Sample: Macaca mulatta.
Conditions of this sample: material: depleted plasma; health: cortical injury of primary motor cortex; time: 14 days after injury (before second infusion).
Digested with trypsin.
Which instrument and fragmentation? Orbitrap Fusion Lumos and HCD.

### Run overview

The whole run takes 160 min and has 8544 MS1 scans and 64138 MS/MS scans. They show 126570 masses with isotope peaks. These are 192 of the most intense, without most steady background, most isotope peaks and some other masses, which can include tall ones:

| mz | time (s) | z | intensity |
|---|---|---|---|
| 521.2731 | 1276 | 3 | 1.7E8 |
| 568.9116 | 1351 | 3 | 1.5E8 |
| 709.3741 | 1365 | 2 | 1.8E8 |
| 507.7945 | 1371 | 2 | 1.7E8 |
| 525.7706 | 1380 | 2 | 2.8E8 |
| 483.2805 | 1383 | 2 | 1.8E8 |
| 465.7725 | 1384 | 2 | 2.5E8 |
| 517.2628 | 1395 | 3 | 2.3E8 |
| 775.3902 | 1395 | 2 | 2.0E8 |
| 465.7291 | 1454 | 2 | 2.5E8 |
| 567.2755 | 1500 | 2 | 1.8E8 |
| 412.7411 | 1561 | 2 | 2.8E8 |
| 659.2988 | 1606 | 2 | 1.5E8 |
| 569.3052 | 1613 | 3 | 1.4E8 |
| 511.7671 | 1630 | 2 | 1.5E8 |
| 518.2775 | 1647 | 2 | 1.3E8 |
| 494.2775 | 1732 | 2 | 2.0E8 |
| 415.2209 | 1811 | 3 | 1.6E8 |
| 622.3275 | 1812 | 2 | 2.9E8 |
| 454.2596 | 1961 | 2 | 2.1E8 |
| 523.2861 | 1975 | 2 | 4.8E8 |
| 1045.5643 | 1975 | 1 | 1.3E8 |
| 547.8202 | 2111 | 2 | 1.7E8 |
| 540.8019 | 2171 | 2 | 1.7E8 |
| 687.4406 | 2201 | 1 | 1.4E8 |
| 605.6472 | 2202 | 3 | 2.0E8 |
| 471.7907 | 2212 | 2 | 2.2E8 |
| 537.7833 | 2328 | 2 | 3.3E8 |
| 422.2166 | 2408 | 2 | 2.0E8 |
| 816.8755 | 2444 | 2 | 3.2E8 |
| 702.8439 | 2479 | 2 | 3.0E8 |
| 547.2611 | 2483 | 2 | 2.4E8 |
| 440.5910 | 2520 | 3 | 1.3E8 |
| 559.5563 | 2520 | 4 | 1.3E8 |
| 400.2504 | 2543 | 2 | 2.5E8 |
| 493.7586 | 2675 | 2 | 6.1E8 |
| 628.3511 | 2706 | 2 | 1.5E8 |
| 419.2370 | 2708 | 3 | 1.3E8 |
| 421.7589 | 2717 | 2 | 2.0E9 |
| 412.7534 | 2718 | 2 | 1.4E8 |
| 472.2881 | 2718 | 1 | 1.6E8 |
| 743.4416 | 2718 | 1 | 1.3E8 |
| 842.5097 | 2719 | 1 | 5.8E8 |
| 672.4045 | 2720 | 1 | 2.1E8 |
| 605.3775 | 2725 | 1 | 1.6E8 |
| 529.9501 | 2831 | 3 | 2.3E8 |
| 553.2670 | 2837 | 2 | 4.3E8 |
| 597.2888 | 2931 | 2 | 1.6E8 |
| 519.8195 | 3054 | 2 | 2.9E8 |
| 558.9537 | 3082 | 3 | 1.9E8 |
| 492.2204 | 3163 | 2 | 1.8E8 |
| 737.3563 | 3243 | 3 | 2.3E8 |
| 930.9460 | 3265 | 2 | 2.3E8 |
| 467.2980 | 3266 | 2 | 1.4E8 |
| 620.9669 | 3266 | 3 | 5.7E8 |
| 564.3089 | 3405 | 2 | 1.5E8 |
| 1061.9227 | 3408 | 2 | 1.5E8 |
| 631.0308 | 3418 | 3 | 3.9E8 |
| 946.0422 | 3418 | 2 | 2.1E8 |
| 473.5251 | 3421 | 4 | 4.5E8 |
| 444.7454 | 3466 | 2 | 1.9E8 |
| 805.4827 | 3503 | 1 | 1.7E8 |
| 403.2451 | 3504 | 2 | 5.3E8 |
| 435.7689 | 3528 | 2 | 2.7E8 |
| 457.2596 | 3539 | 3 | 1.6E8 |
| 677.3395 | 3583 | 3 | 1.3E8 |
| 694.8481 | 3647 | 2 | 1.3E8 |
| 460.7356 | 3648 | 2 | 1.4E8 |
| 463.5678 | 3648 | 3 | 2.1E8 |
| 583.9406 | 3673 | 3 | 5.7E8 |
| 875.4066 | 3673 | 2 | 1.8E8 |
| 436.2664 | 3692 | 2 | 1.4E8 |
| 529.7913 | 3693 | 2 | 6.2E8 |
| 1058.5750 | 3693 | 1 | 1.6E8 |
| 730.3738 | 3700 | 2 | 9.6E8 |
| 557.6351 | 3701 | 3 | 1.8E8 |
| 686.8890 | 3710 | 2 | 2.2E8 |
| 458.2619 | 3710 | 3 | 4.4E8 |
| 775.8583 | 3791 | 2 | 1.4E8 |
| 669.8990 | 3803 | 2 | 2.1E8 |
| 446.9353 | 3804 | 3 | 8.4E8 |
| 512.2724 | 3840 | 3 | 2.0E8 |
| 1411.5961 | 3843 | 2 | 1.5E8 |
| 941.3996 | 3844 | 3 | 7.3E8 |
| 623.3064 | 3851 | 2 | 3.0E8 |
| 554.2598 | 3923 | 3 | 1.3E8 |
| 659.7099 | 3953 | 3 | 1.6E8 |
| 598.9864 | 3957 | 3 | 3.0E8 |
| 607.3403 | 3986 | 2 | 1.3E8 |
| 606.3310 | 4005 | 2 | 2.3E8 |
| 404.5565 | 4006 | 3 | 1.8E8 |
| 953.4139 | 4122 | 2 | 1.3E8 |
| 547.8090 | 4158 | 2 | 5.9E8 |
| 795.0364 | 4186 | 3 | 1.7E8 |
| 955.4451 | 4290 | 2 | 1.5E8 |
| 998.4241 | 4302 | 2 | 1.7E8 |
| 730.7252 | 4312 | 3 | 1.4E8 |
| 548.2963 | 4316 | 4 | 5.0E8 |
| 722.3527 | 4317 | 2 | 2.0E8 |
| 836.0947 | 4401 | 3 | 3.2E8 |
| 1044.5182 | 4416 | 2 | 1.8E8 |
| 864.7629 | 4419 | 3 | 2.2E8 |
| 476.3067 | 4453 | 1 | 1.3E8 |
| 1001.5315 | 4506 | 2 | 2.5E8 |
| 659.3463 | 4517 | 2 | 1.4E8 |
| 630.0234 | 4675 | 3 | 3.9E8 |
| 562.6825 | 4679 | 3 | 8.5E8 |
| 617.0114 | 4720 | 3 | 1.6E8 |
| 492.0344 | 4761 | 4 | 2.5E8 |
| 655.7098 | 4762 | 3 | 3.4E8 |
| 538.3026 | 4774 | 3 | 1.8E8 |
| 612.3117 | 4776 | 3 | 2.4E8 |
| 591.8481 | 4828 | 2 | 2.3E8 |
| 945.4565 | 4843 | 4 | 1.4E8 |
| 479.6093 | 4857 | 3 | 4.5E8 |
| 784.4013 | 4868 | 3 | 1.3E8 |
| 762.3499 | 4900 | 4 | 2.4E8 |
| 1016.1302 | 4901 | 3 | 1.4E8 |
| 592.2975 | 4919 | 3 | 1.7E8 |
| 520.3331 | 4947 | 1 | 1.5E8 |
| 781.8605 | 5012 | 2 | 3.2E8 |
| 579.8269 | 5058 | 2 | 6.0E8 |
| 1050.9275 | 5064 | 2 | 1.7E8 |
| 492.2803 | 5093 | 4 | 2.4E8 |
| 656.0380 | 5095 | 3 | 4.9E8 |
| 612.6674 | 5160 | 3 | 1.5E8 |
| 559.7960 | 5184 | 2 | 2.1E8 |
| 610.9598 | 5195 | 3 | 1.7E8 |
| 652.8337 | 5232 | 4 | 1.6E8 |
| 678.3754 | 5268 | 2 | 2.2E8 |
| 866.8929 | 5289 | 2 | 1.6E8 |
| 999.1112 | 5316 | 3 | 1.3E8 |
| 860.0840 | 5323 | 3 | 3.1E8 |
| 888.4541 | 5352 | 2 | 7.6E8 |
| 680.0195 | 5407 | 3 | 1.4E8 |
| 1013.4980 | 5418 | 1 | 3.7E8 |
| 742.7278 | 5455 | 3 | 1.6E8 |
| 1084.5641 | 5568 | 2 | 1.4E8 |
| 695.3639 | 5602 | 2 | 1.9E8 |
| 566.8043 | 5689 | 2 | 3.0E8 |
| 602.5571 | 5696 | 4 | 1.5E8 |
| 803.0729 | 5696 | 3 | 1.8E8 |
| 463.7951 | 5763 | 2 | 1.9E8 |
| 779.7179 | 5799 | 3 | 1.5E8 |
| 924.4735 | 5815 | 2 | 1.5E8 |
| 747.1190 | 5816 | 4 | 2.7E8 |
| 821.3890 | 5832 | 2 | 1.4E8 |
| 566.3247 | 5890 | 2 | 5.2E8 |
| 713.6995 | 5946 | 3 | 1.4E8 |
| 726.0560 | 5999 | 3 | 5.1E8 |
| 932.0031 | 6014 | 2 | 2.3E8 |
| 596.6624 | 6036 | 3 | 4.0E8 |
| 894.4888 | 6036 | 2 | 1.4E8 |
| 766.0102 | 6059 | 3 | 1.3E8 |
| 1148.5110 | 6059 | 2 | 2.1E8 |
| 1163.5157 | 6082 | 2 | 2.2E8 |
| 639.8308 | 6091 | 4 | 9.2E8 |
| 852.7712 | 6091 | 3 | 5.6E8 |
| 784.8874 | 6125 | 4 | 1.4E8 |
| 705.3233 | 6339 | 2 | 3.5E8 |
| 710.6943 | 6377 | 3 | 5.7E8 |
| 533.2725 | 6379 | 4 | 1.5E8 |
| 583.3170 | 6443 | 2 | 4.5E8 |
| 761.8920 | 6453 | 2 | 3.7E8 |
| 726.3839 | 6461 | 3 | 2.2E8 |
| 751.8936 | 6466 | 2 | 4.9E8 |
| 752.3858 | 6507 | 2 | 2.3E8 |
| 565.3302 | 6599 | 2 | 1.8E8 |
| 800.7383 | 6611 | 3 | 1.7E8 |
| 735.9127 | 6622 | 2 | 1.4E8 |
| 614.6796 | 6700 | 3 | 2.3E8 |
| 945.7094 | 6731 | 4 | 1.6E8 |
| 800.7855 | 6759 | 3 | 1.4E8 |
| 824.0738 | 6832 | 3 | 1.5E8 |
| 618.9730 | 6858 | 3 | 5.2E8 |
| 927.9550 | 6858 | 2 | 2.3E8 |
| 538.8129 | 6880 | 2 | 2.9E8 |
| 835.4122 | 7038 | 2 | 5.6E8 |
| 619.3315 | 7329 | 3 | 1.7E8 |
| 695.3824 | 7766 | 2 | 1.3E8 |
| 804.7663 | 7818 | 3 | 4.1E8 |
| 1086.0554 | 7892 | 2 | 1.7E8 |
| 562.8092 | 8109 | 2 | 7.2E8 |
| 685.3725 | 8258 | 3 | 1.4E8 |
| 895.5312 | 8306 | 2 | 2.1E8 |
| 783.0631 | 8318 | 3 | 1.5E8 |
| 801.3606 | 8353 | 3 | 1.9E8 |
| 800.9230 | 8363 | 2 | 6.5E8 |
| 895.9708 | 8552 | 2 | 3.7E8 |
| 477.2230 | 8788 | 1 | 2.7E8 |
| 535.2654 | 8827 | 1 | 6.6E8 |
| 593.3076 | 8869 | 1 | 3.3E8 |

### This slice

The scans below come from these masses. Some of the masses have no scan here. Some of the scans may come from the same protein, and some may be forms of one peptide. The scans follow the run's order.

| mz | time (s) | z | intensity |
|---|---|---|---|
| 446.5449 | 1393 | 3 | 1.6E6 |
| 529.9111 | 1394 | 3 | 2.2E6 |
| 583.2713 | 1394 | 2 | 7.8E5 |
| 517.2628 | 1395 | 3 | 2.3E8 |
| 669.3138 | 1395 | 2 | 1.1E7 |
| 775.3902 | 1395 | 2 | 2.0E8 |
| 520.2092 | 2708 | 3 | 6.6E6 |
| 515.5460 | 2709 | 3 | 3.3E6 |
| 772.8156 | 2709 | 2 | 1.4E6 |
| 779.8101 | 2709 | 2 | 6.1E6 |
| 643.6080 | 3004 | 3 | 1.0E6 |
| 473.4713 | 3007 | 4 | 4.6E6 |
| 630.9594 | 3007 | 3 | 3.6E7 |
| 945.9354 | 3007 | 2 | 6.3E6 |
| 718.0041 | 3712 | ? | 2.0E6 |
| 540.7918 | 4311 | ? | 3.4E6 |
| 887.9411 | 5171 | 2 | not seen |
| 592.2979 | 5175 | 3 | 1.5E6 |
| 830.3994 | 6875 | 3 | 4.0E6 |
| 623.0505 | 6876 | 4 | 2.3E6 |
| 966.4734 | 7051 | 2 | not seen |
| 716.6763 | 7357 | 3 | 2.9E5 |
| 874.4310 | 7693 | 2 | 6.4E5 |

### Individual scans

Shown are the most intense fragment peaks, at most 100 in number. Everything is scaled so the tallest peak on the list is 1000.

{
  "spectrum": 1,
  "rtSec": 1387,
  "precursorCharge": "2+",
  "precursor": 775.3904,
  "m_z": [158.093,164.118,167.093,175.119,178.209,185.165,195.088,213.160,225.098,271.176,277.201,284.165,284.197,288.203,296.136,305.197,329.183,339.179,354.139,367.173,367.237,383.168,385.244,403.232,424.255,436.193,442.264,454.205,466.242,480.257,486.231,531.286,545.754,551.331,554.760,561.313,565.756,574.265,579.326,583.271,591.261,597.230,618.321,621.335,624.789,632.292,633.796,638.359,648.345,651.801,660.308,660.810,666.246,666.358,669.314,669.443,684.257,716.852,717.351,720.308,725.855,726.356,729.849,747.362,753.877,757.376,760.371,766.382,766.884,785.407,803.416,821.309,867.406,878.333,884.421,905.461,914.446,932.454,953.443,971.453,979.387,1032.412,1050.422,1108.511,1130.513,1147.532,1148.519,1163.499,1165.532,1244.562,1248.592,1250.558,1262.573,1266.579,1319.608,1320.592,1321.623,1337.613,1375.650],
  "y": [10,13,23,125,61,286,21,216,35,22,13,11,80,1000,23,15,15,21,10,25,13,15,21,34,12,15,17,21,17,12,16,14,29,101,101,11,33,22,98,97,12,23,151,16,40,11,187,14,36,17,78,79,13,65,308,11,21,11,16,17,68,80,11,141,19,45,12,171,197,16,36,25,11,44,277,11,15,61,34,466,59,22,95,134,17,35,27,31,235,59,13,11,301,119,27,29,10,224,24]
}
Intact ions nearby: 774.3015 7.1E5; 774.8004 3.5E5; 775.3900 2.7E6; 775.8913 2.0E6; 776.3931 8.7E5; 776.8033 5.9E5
Identified fragments: 175.119 -> y1 +R, 288.203 -> y2 +L, 403.232 -> y3 +D, 531.286 -> y4 +Q, 618.321 -> y5 +S, 747.362 -> y6 +E, 884.421 -> y7 +H, 971.453 -> y8 +S, 486.231 -> y8^2+, 1108.511 -> y9 +H, 554.760 -> y9^2+, 1165.532 -> y10 +G, 583.271 -> y10^2+, 1266.579 -> y11 +T, 633.796 -> y11^2+, 1337.613 -> y12 +A, 669.314 -> y12^2+, 725.855 -> y13^2+ +I, 213.160 -> b2 +VI, 284.197 -> b3 +A, 385.244 -> b4 +T, 442.264 -> b5 +G, 579.326 -> b6 +H, 666.358 -> b7 +S, 803.416 -> b8 +H, 932.454 -> b9 +E, 1262.573 -> b12 +SQD, 1375.650 -> b13 +L, 158.093 -> y1-NH3, 271.176 -> y2-NH3, 953.443 -> y8-H2O, 545.754 -> y9-H2O^2+, 574.265 -> y10-H2O^2+, 624.789 -> y11-H2O^2+, 1319.608 -> y12-H2O, 1320.592 -> y12-NH3, 660.308 -> y12-H2O^2+, 716.852 -> y13-H2O^2+, 367.237 -> b4-H2O, 424.255 -> b5-H2O, 561.313 -> b6-H2O, 648.345 -> b7-H2O, 785.407 -> b8-H2O, 914.446 -> b9-H2O, 1130.513 -> b11-NH3, 1244.562 -> b12-H2O, 185.165 -> a2, 551.331 -> a6, 638.359 -> a7, 766.382 -> prec-H2O^2+, 167.093 -> GH-CO internal, 195.088 -> GH internal, 225.098 -> HS internal, 296.136 -> TGH internal, 354.139 -> SHE internal, 367.173 -> ATGH internal, 383.168 -> TGHS internal, 660.810 -> y12-H2O^2+ isotope, 717.351 -> y13-H2O^2+ isotope, 726.356 -> y13^2+ isotope, 766.884 -> prec-H2O^2+ isotope
Match: VIATGHSHESQDLR, probability 99%
Protein: Histidine-rich glycoprotein (EGK_11809, G7MJ28)

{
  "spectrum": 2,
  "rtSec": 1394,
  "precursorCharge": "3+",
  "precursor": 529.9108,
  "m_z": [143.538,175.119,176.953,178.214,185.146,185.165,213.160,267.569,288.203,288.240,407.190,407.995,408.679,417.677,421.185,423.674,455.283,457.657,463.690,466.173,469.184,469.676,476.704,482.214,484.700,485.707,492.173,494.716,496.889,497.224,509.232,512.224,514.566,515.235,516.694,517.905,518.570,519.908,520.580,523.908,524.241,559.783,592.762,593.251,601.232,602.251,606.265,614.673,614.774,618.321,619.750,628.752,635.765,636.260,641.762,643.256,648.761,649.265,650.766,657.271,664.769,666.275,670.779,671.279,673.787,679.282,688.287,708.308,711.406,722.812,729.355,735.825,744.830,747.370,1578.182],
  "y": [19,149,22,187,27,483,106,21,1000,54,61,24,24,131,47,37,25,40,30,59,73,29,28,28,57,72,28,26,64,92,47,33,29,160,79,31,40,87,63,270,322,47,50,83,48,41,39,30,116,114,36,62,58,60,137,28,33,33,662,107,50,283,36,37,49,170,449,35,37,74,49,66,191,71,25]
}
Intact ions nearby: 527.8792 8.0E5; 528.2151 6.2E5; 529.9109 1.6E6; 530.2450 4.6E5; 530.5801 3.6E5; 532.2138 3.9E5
Identified fragments: none
Match: unknown

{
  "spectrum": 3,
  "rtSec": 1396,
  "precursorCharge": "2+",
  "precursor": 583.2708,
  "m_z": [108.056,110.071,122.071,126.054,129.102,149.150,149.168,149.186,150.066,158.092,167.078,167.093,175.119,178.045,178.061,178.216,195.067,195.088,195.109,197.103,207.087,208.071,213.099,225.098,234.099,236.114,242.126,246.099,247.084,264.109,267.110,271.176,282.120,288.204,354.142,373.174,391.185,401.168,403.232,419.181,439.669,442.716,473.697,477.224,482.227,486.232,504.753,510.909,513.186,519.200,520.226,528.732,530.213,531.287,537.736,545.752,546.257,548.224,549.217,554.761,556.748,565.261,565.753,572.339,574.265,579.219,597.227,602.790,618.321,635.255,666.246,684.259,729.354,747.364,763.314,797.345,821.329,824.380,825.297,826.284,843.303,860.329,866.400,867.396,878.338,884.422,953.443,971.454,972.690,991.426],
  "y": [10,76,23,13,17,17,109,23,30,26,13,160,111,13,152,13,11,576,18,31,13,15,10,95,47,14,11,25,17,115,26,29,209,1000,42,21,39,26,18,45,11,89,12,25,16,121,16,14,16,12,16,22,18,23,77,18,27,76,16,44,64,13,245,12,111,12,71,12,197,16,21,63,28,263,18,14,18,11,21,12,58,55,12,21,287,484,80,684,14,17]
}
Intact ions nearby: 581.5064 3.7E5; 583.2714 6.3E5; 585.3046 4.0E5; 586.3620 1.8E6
Compared with scan 1, this peptide measures about 384.24 Da lighter. The two peak together, so the shorter may have broken off the longer in the ion source. Recurring here: that scan's y3, y4, y5, y6, y7, y8, y8^2+ and y9^2+. Moved by the same mass: that scan's b6 to 195.088 (b2 here), b7 to 282.120 (b3 here), b8 to 419.181 (b4 here), b9 to 548.224 (b5 here), b12 to 878.338 (b8 here).
Identified fragments: 175.119 -> y1 +R, 288.204 -> y2 +L, 403.232 -> y3 +D, 531.287 -> y4 +Q, 618.321 -> y5 +S, 747.364 -> y6 +E, 884.422 -> y7 +H, 442.716 -> y7^2+, 971.454 -> y8 +S, 486.232 -> y8^2+, 554.761 -> y9^2+ +H, 195.088 -> b2 +GH, 282.120 -> b3 +S, 419.181 -> b4 +H, 548.224 -> b5 +E, 635.255 -> b6 +S, 763.314 -> b7 +Q, 878.338 -> b8 +D, 439.669 -> b8^2+, 991.426 -> b9 +L, 158.092 -> y1-NH3, 271.176 -> y2-NH3, 729.354 -> y6-H2O, 867.396 -> y7-NH3, 953.443 -> y8-H2O, 477.224 -> y8-H2O^2+, 545.752 -> y9-H2O^2+, 264.109 -> b3-H2O, 401.168 -> b4-H2O, 530.213 -> b5-H2O, 860.329 -> b8-H2O, 167.093 -> a2, 391.185 -> a4, 520.226 -> a5, 574.265 -> prec-H2O^2+, 197.103 -> HS-CO internal, 207.087 -> HS-H2O internal, 225.098 -> HS internal, 267.110 -> HE internal, 354.142 -> SHE internal, 110.071 -> imm(H)
Match: GHSHESQDLR, probability 99%
Protein: Histidine-rich glycoprotein (EGK_11809, G7MJ28)

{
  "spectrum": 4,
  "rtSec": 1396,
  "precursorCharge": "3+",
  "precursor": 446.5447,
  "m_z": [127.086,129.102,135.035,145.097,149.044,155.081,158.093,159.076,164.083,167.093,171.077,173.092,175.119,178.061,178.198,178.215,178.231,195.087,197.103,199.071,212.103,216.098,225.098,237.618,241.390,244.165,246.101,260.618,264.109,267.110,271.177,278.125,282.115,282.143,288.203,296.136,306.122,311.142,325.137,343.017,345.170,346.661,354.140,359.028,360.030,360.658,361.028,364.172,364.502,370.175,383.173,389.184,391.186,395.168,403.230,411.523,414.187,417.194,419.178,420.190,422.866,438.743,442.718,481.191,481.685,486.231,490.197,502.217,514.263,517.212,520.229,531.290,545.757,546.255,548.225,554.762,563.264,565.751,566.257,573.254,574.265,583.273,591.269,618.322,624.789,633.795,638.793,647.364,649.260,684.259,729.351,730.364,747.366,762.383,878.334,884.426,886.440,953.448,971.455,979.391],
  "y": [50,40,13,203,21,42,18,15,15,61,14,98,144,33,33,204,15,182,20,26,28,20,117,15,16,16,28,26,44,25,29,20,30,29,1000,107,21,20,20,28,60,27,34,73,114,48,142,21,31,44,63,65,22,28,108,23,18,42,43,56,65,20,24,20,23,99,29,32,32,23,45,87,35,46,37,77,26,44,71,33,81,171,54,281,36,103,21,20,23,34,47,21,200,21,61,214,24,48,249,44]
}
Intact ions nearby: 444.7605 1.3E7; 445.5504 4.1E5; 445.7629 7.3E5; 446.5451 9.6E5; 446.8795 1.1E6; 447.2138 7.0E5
Compared with scan 3, the neutral mass is about 172.09 Da heavier. The two peak together, so the shorter may have broken off the longer in the ion source. The peaks in common include that scan's y4, y5, y6, y7, y7^2+, y8, y8^2+ and y9^2+. Moved by the same mass: that scan's b4 to 591.269 (b6 here).
Identified fragments: 175.119 -> y1 +R, 288.203 -> y2 +L, 403.230 -> y3 +D, 531.290 -> y4 +Q, 618.322 -> y5 +S, 747.366 -> y6 +E, 884.426 -> y7 +H, 442.718 -> y7^2+, 971.455 -> y8 +S, 486.231 -> y8^2+, 554.762 -> y9^2+ +H, 370.175 -> y9^3+, 583.273 -> y10^2+ +G, 389.184 -> y10^3+, 633.795 -> y11^2+ +T, 422.866 -> y11^3+, 173.092 -> b2 +AT, 591.269 -> b6, 296.136 -> b6^2+, 360.658 -> b7^2+ +E, 158.093 -> y1-NH3, 271.177 -> y2-NH3, 514.263 -> y4-NH3, 729.351 -> y6-H2O, 953.448 -> y8-H2O, 545.757 -> y9-H2O^2+, 546.255 -> y9-NH3^2+, 574.265 -> y10-H2O^2+, 624.789 -> y11-H2O^2+, 155.081 -> b2-H2O, 212.103 -> b3-H2O, 573.254 -> b6-H2O, 395.168 -> b8-H2O^2+, 145.097 -> a2, 159.076 -> TG internal, 167.093 -> GH-CO internal, 195.087 -> GH internal, 197.103 -> HS-CO internal, 216.098 -> SQ internal, 225.098 -> HS internal, 267.110 -> HE internal, 354.140 -> SHE internal, 419.178 -> GHSH internal
Match: ATGHSHESQDLR, probability 99%
Protein: Histidine-rich glycoprotein (EGK_11809, G7MJ28)

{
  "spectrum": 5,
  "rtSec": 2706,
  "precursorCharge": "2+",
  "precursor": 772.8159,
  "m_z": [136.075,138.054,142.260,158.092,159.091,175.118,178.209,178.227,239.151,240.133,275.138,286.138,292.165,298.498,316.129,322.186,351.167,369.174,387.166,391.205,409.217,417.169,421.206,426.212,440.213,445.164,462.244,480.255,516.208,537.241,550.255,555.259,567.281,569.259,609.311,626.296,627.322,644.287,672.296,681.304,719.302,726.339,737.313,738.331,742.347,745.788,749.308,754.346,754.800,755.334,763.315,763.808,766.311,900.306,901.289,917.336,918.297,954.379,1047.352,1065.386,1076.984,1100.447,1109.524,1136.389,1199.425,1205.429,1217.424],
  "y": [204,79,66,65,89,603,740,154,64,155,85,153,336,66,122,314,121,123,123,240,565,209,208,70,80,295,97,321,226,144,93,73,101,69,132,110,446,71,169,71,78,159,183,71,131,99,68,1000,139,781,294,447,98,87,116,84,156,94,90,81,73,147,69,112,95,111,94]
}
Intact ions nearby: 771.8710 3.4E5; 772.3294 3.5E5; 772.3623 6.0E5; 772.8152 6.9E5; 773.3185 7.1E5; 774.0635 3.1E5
Identified fragments: 175.118 -> y1 +R, 322.186 -> y2 +F, 409.217 -> y3 +S, 480.255 -> y4 +A, 627.322 -> y5 +F, 742.347 -> y6 +D, 1100.447 -> y9 +END, 292.165 -> b2 +YK, 445.164 -> b3 +E(al), 918.297 -> b7, 158.092 -> y1-NH3, 391.205 -> y3-H2O, 462.244 -> y4-H2O, 609.311 -> y5-H2O, 954.379 -> y8-NH3, 275.138 -> b2-NH3, 1047.352 -> b8-H2O, 1205.429 -> b10-H2O, 417.169 -> a3, 763.808 -> prec-H2O^2+, 136.075 -> imm(Y)
Match: YKEENDDFASFR with an aluminium ion in place of three protons (+23.958 Da); the site is not settled, probability 90%
Protein: Histidine-rich glycoprotein (EGK_11809, G7MJ28)

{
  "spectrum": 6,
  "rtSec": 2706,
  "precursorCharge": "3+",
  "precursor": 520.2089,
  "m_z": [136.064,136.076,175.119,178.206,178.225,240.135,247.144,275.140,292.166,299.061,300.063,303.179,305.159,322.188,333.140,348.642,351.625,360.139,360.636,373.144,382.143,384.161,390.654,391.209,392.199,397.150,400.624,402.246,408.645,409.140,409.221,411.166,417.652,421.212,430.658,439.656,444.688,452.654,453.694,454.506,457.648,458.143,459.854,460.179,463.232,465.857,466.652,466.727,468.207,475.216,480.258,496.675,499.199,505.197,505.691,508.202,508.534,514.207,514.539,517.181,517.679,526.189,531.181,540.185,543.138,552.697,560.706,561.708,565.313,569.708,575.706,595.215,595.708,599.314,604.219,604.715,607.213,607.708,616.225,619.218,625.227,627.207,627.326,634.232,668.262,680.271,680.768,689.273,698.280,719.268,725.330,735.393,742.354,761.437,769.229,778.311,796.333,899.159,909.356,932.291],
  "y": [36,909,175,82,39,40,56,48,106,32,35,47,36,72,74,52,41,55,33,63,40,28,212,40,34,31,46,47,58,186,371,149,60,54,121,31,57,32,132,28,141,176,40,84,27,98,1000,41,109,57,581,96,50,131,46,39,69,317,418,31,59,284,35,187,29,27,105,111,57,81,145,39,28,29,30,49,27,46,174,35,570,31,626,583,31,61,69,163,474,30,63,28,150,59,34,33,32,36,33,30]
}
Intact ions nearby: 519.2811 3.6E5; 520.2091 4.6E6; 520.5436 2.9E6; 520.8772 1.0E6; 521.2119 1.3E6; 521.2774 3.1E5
Against scan 5, the neutral mass is about 13.99 Da heavier. Shared peaks include scan 5's b2, y1, y2, y3, y4, y5 and y6. Moved by the same mass: that scan's b7 to 932.291.
Identified fragments: 175.119 -> y1 +R, 322.188 -> y2 +F, 409.221 -> y3 +S, 480.258 -> y4 +A, 627.326 -> y5 +F, 742.354 -> y6 +D, 569.708 -> y9^2+ +END(ca), 634.232 -> y10^2+ +E, 698.280 -> y11^2+ +K, 465.857 -> y11^3+, 292.166 -> b2 +YK, 421.212 -> b3 +E, 409.140 -> b6^2+ +END(ca), 932.291 -> b7 +D, 466.652 -> b7^2+, 540.185 -> b8^2+ +F, 575.706 -> b9^2+ +A, 619.218 -> b10^2+ +S, 305.159 -> y2-NH3, 391.209 -> y3-H2O, 392.199 -> y3-NH3, 463.232 -> y4-NH3, 725.330 -> y6-NH3, 439.656 -> y7-NH3^2+, 496.675 -> y8-NH3^2+, 560.706 -> y9-H2O^2+, 625.227 -> y10-H2O^2+, 689.273 -> y11-H2O^2+, 275.140 -> b2-NH3, 400.624 -> b6-NH3^2+, 457.648 -> b7-H2O^2+, 458.143 -> b7-NH3^2+, 531.181 -> b8-H2O^2+, 514.207 -> prec-H2O^3+, 514.539 -> prec-NH3^3+, 136.076 -> imm(Y)
Match: YKEENDDFASFR, carrying a calcium ion in place of two protons (+37.947 Da) at an undetermined site, probability 90%
Protein: Histidine-rich glycoprotein (EGK_11809, G7MJ28)

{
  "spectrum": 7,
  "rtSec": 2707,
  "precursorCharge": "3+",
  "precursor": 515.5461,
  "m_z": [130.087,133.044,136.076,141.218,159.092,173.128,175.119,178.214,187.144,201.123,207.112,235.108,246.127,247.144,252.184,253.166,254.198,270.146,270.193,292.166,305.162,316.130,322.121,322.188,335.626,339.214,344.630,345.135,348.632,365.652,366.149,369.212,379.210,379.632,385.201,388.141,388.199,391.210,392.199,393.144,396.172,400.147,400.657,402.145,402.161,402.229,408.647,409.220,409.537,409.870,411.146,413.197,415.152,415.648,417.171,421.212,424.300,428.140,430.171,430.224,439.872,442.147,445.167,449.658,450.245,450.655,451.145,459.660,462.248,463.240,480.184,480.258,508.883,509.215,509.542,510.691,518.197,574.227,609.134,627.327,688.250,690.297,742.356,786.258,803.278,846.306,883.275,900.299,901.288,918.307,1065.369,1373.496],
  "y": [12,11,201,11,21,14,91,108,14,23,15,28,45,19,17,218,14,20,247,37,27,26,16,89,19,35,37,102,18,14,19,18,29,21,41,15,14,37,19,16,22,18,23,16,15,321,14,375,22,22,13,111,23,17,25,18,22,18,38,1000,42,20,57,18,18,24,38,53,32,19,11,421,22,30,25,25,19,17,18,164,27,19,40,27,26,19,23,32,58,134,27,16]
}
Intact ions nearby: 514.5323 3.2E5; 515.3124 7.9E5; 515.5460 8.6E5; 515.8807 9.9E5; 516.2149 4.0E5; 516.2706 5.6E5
Same neutral mass as scan 5, at another charge and at about the same time. Recurring here: scan 5's b3, b7, y1, y2, y3, y4, y5 and y6.
Identified fragments: 175.119 -> y1 +R, 322.188 -> y2 +F, 409.220 -> y3 +S, 480.258 -> y4 +A, 627.327 -> y5 +F, 742.356 -> y6 +D, 292.166 -> b2 +YK, 445.167 -> b3 +E(al), 688.250 -> b5 +EN, 344.630 -> b5^2+, 803.278 -> b6 +D, 402.145 -> b6^2+, 918.307 -> b7 +D, 459.660 -> b7^2+, 1065.369 -> b8 +F, 305.162 -> y2-NH3, 391.210 -> y3-H2O, 462.248 -> y4-H2O, 428.140 -> b3-NH3, 335.626 -> b5-H2O^2+, 786.258 -> b6-NH3, 900.299 -> b7-H2O, 901.288 -> b7-NH3, 450.655 -> b7-H2O^2+, 451.145 -> b7-NH3^2+, 417.171 -> a3, 509.542 -> prec-H2O^3+, 207.112 -> SF-CO internal, 235.108 -> SF internal, 411.146 -> KE(al)E internal, 136.076 -> imm(Y)
Match: YKEENDDFASFR with an aluminium ion in place of three protons (+23.958 Da) (unlocalised), probability 90%
Protein: Histidine-rich glycoprotein (EGK_11809, G7MJ28)

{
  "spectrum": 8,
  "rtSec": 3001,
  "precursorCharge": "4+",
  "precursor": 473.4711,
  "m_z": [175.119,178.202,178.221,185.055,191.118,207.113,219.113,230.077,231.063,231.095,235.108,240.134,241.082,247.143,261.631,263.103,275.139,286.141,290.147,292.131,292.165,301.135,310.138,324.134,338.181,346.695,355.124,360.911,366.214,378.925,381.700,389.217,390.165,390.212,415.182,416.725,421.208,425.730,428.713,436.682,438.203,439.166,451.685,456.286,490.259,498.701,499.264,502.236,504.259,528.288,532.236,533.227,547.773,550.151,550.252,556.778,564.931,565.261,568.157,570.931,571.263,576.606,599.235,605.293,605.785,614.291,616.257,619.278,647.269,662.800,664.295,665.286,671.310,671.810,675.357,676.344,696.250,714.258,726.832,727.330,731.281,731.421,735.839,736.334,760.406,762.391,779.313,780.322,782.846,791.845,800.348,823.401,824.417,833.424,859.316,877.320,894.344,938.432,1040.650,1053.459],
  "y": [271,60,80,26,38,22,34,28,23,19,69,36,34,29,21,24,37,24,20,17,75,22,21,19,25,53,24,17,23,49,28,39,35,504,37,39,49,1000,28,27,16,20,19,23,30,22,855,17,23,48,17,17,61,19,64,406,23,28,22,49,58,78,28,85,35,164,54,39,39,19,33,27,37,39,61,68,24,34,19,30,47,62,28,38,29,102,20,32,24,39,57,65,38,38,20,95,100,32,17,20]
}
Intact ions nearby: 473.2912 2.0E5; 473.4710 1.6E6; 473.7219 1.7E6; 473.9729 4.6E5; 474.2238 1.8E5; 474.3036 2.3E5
Against scan 6, the neutral mass is about 332.25 Da heavier. Shared peaks include that scan's b2, b3 and y1. Shifted by that mass, divided by the ion's charge: that scan's y9^2+ to 735.839 (y12^2+ here), y10^2+ to 800.348 (y13^2+ here), y11^3+ to 576.606 (y14^3+ here).
Identified fragments: 175.119 -> y1 +R, 290.147 -> y2 +D, 389.217 -> y3 +V, 346.695 -> y5^2+ +FR, 390.212 -> y6^2+ +S, 425.730 -> y7^2+ +A, 499.264 -> y8^2+ +F, 556.778 -> y9^2+ +D, 614.291 -> y10^2+ +D, 671.310 -> y11^2+ +N, 735.839 -> y12^2+ +E, 800.348 -> y13^2+ +E, 576.606 -> y14^3+ +K, 292.165 -> b2 +YK, 421.208 -> b3 +E, 550.252 -> b4 +E, 664.295 -> b5 +N, 779.313 -> b6 +D, 390.165 -> b6^2+, 894.344 -> b7 +D, 528.288 -> y4-NH3, 675.357 -> y5-NH3, 338.181 -> y5-NH3^2+, 762.391 -> y6-NH3, 381.700 -> y6-NH3^2+, 833.424 -> y7-NH3, 416.725 -> y7-H2O^2+, 490.259 -> y8-H2O^2+, 547.773 -> y9-H2O^2+, 605.293 -> y10-H2O^2+, 605.785 -> y10-NH3^2+, 662.800 -> y11-NH3^2+, 726.832 -> y12-H2O^2+, 727.330 -> y12-NH3^2+, 791.845 -> y13-NH3^2+, 275.139 -> b2-NH3, 532.236 -> b4-H2O, 533.227 -> b4-NH3, 647.269 -> b5-NH3, 324.134 -> b5-NH3^2+, 877.320 -> b7-NH3, 439.166 -> b7-NH3^2+, 191.118 -> FA-CO internal, 207.113 -> SF-CO internal, 219.113 -> FA internal, 230.077 -> ND internal, 231.063 -> DD internal, 235.108 -> SF internal, 263.103 -> DF internal, 671.810 -> y11^2+ isotope, 736.334 -> y12^2+ isotope
Match: YKEENDDFASFRVDR, probability 99%
Protein: Histidine-rich glycoprotein (EGK_11809, G7MJ28)

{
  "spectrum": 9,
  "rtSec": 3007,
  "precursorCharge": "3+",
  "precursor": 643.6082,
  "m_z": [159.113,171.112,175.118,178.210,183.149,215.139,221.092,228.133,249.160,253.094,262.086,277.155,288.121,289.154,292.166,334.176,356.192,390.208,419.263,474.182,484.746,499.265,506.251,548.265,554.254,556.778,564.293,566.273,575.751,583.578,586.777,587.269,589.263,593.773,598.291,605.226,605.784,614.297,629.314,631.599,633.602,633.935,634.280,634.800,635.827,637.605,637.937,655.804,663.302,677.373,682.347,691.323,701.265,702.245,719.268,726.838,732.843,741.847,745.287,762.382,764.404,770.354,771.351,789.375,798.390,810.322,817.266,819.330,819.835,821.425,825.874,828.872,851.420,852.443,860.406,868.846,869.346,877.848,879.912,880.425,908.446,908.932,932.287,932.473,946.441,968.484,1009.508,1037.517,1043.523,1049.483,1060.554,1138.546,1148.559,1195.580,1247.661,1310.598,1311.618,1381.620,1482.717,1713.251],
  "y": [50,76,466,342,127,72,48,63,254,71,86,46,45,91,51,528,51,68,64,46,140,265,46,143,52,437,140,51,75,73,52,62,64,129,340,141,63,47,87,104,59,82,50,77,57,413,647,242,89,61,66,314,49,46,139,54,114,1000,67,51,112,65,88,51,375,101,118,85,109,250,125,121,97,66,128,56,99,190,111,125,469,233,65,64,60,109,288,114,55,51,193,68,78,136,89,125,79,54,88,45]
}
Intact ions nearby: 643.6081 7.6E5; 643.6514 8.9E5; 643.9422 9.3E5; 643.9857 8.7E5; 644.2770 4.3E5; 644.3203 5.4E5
Identified fragments: 175.118 -> y1 +R, 390.208 -> y6^2+, 499.265 -> y8^2+ +FA, 556.778 -> y9^2+ +D, 614.297 -> y10^2+ +D, 819.330 -> y13^2+ +E(ca)EN, 292.166 -> b2 +YK, 702.245 -> b5 +E(ca)EN, 817.266 -> b6 +D, 932.287 -> b7 +D, 877.848 -> b14^2+, 762.382 -> y6-NH3, 548.265 -> y9-NH3^2+, 605.784 -> y10-NH3^2+, 726.838 -> y12-H2O^2+, 810.322 -> y13-H2O^2+, 868.846 -> b14-H2O^2+, 869.346 -> b14-NH3^2+, 637.605 -> prec-H2O^3+, 637.937 -> prec-NH3^3+, 819.835 -> y13^2+ isotope
Match: YKEENDDFASFRVDR with a calcium ion in place of two protons (+37.947 Da); the site is not settled, probability 40%
Protein: Histidine-rich glycoprotein (EGK_11809, G7MJ28), if the peptide is right

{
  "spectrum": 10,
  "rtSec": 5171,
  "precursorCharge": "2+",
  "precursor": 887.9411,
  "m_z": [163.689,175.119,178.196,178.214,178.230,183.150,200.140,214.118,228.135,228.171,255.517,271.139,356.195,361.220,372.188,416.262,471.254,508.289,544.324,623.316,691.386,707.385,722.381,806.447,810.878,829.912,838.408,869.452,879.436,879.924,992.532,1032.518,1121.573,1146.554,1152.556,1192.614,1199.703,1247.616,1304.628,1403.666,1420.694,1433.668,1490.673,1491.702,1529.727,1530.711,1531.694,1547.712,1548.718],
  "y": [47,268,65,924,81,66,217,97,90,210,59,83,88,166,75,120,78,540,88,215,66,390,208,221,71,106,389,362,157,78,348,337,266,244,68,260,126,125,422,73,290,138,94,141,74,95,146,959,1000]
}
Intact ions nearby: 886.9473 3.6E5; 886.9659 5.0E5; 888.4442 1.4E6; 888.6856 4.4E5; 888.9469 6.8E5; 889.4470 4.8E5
Identified fragments: 175.119 -> y1 +R, 361.220 -> y3 +SV, 508.289 -> y4 +F, 623.316 -> y5 +D, 722.381 -> y6 +V, 869.452 -> y7 +F, 1032.518 -> y8 +Y, 1146.554 -> y9 +N, 1247.616 -> y10 +T, 1304.628 -> y11 +G, 1433.668 -> y12 +E, 1547.712 -> y14 +GG, 838.408 -> y15^2+ +K, 228.171 -> b2 +VK, 471.254 -> b5 +GGE, 372.188 -> b8^2+ +GTN, 879.436 -> prec-NH3^2+, 1548.718 -> y14 isotope
Match: VKGGEGTNYFVDFSVR, probability 99%
Protein: Histidine-rich glycoprotein (EGK_11809, G7MJ28)
Another precursor seems to contribute: NLQNNAEWVYQGAIR [z=2] - 228.135 -> b2, 356.195 -> b3, 416.262 -> y4, 544.324 -> y5, 707.385 -> y6, 806.447 -> y7, 992.532 -> y8, 1121.573 -> y9, 1192.614 -> y10, 1420.694 -> y12

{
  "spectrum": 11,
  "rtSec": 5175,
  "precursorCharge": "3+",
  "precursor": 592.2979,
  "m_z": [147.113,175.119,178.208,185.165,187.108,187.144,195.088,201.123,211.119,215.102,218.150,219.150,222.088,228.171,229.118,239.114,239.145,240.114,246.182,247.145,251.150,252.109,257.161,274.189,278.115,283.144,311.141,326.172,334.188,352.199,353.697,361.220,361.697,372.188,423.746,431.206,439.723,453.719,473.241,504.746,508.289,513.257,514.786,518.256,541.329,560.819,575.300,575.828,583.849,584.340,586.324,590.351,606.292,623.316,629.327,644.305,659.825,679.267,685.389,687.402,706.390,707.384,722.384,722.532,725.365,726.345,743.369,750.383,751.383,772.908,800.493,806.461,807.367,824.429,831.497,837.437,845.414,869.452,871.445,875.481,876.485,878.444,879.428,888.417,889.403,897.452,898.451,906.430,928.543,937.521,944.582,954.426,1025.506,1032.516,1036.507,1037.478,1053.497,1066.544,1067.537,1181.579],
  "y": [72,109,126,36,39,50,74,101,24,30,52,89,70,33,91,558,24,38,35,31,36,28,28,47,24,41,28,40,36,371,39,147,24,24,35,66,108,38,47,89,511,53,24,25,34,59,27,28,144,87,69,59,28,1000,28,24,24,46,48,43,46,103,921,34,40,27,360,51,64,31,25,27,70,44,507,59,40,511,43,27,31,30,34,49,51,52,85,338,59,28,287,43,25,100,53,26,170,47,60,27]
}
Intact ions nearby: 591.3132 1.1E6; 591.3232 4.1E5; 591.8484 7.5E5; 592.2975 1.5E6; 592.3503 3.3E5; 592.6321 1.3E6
Same neutral mass as scan 10, at another charge and at about the same time. The peaks in common include that scan's b8^2+, y1, y3, y4, y5, y6, y7 and y8.
Identified fragments: 175.119 -> y1 +R, 274.189 -> y2 +V, 361.220 -> y3 +S, 508.289 -> y4 +F, 623.316 -> y5 +D, 722.384 -> y6 +V, 361.697 -> y6^2+, 869.452 -> y7 +F, 1032.516 -> y8 +Y, 228.171 -> b2 +VK, 629.327 -> b7, 743.369 -> b8 +N, 372.188 -> b8^2+, 906.430 -> b9 +Y, 453.719 -> b9^2+, 1053.497 -> b10 +F, 257.161 -> y2-NH3, 606.292 -> y5-NH3, 644.305 -> y11-NH3^2+, 725.365 -> b8-H2O, 726.345 -> b8-NH3, 888.417 -> b9-H2O, 889.403 -> b9-NH3, 1025.506 -> a10, 187.108 -> SV internal, 215.102 -> VD internal, 219.150 -> FV-CO internal, 247.145 -> FV internal, 278.115 -> NY internal, 283.144 -> YF-CO internal, 311.141 -> YF internal
Match: VKGGEGTNYFVDFSVR, probability 99%
Protein: Histidine-rich glycoprotein (EGK_11809, G7MJ28)
Another precursor seems to contribute: VELLHNPAFC(cam)SLATAK [z=3] - 147.113 -> y1, 218.150 -> y2, 229.118 -> b2, 590.351 -> y6, 706.390 -> b6, 750.383 -> y7, 897.452 -> y8, 1181.579 -> b10

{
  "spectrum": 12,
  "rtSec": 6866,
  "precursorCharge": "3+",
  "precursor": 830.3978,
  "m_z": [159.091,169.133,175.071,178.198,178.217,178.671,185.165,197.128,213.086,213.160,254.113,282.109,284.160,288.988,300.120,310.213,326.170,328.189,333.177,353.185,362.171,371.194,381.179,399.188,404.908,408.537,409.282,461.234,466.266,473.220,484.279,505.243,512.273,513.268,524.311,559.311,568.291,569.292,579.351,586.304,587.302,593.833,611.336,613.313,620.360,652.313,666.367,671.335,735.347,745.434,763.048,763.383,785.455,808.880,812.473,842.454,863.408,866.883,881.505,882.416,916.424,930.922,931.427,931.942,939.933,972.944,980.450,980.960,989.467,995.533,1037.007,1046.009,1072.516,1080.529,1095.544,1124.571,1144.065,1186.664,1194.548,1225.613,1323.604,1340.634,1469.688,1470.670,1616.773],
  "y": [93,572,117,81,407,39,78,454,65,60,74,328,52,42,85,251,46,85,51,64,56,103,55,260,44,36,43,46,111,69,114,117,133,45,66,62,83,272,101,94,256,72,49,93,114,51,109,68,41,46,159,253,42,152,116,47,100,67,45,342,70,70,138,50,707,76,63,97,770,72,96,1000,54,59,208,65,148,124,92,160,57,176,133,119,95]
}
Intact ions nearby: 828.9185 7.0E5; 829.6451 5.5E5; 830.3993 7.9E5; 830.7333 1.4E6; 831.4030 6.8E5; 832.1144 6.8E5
Identified fragments: 333.177 -> y3 +ADK, 461.234 -> y4 +Q, 745.434 -> y6 +RK, 995.533 -> y8 +SY, 1124.571 -> y9 +E, 1225.613 -> y10 +T, 613.313 -> y10^2+, 1340.634 -> y11 +D, 1469.688 -> y12 +E, 735.347 -> y12^2+, 1616.773 -> y13 +F, 808.880 -> y13^2+, 882.416 -> y14^2+ +F, 939.933 -> y15^2+ +D, 989.467 -> y16^2+ +V, 1046.009 -> y17^2+ +L, 1095.544 -> y18^2+ +V, 1144.065 -> y19^2+ +P, 763.048 -> y19^3+, 300.120 -> b3 +DSP, 399.188 -> b4 +V, 512.273 -> b5 +L, 611.336 -> b6 +V, 1323.604 -> y11-NH3, 930.922 -> y15-H2O^2+, 931.427 -> y15-NH3^2+, 980.450 -> y16-H2O^2+, 980.960 -> y16-NH3^2+, 1037.007 -> y17-H2O^2+, 282.109 -> b3-H2O, 381.179 -> b4-H2O, 175.071 -> a2, 371.194 -> a4, 484.279 -> a5, 169.133 -> PV-CO internal, 185.165 -> VL-CO internal, 197.128 -> PV internal, 213.160 -> VL internal, 284.160 -> SPV internal, 310.213 -> PVL internal, 328.189 -> LVD internal, 362.171 -> VDF internal, 409.282 -> PVLV internal, 524.311 -> PVLVD internal, 763.383 -> y19^3+ isotope
Match: DSPVLVDFFEDTESYRKQADK, probability 99%
Protein: Histidine-rich glycoprotein (EGK_11809, G7MJ28)

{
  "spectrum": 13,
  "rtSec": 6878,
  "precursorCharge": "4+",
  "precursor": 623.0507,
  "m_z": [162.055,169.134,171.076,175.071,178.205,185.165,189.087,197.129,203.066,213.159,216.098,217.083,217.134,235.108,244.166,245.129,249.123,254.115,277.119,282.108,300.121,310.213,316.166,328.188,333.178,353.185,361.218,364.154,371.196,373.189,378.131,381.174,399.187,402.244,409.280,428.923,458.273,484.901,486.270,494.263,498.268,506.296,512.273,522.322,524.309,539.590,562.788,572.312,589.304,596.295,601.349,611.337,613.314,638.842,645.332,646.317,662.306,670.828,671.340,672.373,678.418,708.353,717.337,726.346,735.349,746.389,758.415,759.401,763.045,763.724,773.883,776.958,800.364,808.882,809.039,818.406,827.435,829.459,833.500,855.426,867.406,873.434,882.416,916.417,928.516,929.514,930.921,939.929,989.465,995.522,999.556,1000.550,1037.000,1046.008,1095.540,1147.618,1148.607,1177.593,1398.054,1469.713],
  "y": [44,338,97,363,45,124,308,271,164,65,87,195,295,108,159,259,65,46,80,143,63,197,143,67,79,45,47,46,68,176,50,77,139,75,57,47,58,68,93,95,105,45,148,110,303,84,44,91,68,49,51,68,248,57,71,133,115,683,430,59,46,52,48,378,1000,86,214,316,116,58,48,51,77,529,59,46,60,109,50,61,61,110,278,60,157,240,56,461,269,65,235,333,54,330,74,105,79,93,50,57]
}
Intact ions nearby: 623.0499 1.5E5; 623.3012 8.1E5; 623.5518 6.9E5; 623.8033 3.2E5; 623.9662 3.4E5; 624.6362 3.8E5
The same neutral mass as scan 12, in a different charge state and at about the same time. Shared peaks include that scan's y12^2+, y13^2+, y14^2+, y15^2+, y16^2+, y17^2+, y18^2+ and y19^3+.
Identified fragments: 333.178 -> y3 +ADK, 995.522 -> y8, 498.268 -> y8^2+, 562.788 -> y9^2+ +E, 613.314 -> y10^2+ +T, 670.828 -> y11^2+ +D, 735.349 -> y12^2+ +E, 808.882 -> y13^2+ +F, 539.590 -> y13^3+, 882.416 -> y14^2+ +F, 939.929 -> y15^2+ +D, 989.465 -> y16^2+ +V, 1046.008 -> y17^2+ +L, 1095.540 -> y18^2+ +V, 763.045 -> y19^3+ +P, 203.066 -> b2 +DS, 300.121 -> b3 +P, 399.187 -> b4 +V, 512.273 -> b5 +L, 611.337 -> b6 +V, 873.434 -> b8 +DF, 662.306 -> y11-NH3^2+, 726.346 -> y12-H2O^2+, 800.364 -> y13-NH3^2+, 930.921 -> y15-H2O^2+, 1037.000 -> y17-H2O^2+, 282.108 -> b3-H2O, 381.174 -> b4-H2O, 494.263 -> b5-H2O, 708.353 -> b7-H2O, 855.426 -> b8-H2O, 175.071 -> a2, 169.134 -> PV-CO internal, 185.165 -> VL-CO internal, 189.087 -> DT-CO internal, 197.129 -> PV internal, 213.159 -> VL internal, 217.083 -> DT internal, 249.123 -> FE-CO internal, 277.119 -> FE internal, 310.213 -> PVL internal, 328.188 -> LVD internal, 409.280 -> PVLV internal, 524.309 -> PVLVD internal
Match: DSPVLVDFFEDTESYRKQADK, probability 99%
Protein: Histidine-rich glycoprotein (EGK_11809, G7MJ28)

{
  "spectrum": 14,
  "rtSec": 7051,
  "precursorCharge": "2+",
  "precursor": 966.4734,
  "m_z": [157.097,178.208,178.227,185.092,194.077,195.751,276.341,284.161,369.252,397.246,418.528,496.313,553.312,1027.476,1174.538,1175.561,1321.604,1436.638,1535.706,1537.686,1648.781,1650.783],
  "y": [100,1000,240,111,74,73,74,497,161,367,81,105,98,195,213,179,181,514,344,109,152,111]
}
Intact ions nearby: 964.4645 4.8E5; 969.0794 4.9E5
Identified fragments: 553.312 -> y4, 1027.476 -> y8, 1174.538 -> y9 +F, 1321.604 -> y10 +F, 1436.638 -> y11 +D, 1535.706 -> y12 +V, 1648.781 -> y13 +L, 185.092 -> b2 +SP, 284.161 -> b3 +V, 397.246 -> b4 +L, 496.313 -> b5 +V, 157.097 -> a2, 369.252 -> a4
Match: SPVLVDFFEDTESYRK, probability 99%
Protein: Histidine-rich glycoprotein (EGK_11809, G7MJ28)

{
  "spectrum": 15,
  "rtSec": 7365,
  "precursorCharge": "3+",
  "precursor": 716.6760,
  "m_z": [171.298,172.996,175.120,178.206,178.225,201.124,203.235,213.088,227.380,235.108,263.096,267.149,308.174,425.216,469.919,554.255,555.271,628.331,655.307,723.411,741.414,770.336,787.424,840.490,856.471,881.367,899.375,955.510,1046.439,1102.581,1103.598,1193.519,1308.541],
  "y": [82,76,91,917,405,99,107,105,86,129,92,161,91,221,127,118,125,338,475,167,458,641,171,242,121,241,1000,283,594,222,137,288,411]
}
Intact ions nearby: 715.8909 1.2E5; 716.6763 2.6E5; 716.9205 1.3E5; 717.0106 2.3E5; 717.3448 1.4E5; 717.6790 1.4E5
Identified fragments: 175.120 -> y1 +R, 425.216 -> y3 +SY, 554.255 -> y4 +E, 655.307 -> y5 +T, 770.336 -> y6 +D, 899.375 -> y7 +E, 1046.439 -> y8 +F, 1193.519 -> y9 +F, 1308.541 -> y10 +D, 628.331 -> b6, 741.414 -> b7 +L, 840.490 -> b8 +V, 955.510 -> b9 +D, 1102.581 -> b10 +F, 881.367 -> y7-H2O, 723.411 -> b7-H2O
Match: TKDSPVLVDFFEDTESYR, probability 99%
Protein: Histidine-rich glycoprotein (EGK_11809, G7MJ28)

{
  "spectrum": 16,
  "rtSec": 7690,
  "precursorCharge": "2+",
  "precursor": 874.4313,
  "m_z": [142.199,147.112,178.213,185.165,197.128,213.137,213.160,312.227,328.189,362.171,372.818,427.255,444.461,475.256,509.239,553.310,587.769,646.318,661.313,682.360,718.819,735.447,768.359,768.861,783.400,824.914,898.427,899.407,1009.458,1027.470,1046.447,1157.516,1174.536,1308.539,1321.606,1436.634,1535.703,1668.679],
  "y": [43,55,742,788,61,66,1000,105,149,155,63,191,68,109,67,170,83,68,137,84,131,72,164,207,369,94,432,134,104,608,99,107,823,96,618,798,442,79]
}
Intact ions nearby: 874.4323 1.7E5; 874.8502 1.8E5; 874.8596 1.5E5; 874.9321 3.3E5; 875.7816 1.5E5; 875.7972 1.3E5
Compared with scan 14, this peptide measures about 184.08 Da lighter. Recurring here: that scan's y4, y8, y9, y10, y11 and y12. Shifted by that mass: that scan's b4 to 213.160 (b2 here), b5 to 312.227 (b3 here).
Identified fragments: 147.112 -> y1 +K, 553.310 -> y4 +SYR, 783.400 -> y6 +TE, 898.427 -> y7 +D, 1027.470 -> y8 +E, 1174.536 -> y9 +F, 587.769 -> y9^2+, 1321.606 -> y10 +F, 661.313 -> y10^2+, 1436.634 -> y11 +D, 718.819 -> y11^2+, 1535.703 -> y12 +V, 768.359 -> y12^2+, 213.160 -> b2 +VL, 312.227 -> b3 +V, 427.255 -> b4 +D, 1009.458 -> y8-H2O, 1157.516 -> y9-NH3, 185.165 -> a2, 328.189 -> LVD internal, 362.171 -> VDF internal, 475.256 -> LVDF internal, 509.239 -> VDFF internal, 768.861 -> y12^2+ isotope
Match: VLVDFFEDTESYRK, probability 99%
Protein: Histidine-rich glycoprotein (EGK_11809, G7MJ28)

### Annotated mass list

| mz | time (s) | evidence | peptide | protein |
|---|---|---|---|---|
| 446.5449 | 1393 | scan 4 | ATGHSHESQDLR | Histidine-rich glycoprotein (G7MJ28) |
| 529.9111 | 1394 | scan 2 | unassigned | - |
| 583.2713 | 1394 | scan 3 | GHSHESQDLR | Histidine-rich glycoprotein (G7MJ28) |
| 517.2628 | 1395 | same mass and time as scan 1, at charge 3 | VIATGHSHESQDLR | Histidine-rich glycoprotein (G7MJ28) |
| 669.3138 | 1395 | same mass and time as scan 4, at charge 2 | ATGHSHESQDLR | Histidine-rich glycoprotein (G7MJ28) |
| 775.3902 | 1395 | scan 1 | VIATGHSHESQDLR | Histidine-rich glycoprotein (G7MJ28) |
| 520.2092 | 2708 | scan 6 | YKEENDDFASFR, carrying a calcium ion in place of two protons (+37.947 Da) at an undetermined site | Histidine-rich glycoprotein (G7MJ28) |
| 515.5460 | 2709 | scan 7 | YKEENDDFASFR + an aluminium ion in place of three protons (+23.958 Da) (site open) | Histidine-rich glycoprotein (G7MJ28) |
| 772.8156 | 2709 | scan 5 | YKEENDDFASFR, carrying an aluminium ion in place of three protons (+23.958 Da) at an undetermined site | Histidine-rich glycoprotein (G7MJ28) |
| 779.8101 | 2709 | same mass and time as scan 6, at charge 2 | YKEENDDFASFR with a calcium ion in place of two protons (+37.947 Da); the site is not settled | Histidine-rich glycoprotein (G7MJ28) |
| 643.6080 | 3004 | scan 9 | YKEENDDFASFRVDR plus a calcium ion in place of two protons (+37.947 Da), site not determined (only a guess) | Histidine-rich glycoprotein (G7MJ28), if the peptide is right |
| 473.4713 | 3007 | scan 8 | YKEENDDFASFRVDR | Histidine-rich glycoprotein (G7MJ28) |
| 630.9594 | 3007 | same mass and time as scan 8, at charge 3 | YKEENDDFASFRVDR | Histidine-rich glycoprotein (G7MJ28) |
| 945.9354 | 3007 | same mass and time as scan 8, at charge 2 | YKEENDDFASFRVDR | Histidine-rich glycoprotein (G7MJ28) |
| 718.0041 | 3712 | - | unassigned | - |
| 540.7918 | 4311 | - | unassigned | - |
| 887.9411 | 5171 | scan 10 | VKGGEGTNYFVDFSVR | Histidine-rich glycoprotein (G7MJ28) |
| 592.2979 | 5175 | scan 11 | VKGGEGTNYFVDFSVR | Histidine-rich glycoprotein (G7MJ28) |
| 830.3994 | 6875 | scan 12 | DSPVLVDFFEDTESYRKQADK | Histidine-rich glycoprotein (G7MJ28) |
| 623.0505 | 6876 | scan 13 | DSPVLVDFFEDTESYRKQADK | Histidine-rich glycoprotein (G7MJ28) |
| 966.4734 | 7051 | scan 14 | SPVLVDFFEDTESYRK | Histidine-rich glycoprotein (G7MJ28) |
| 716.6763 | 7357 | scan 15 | TKDSPVLVDFFEDTESYR | Histidine-rich glycoprotein (G7MJ28) |
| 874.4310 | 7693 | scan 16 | VLVDFFEDTESYRK | Histidine-rich glycoprotein (G7MJ28) |

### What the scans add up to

- Scans 1, 3, 4, 5, 6, 7, 8, 10, 11, 12, 13, 14, 15 and 16: 10 peptides of Histidine-rich glycoprotein (EGK_11809, G7MJ28). These scans cover residues 107-120, 138-160, 165-179 and 186-201 of its 520 residues. Scan 9 may belong here too.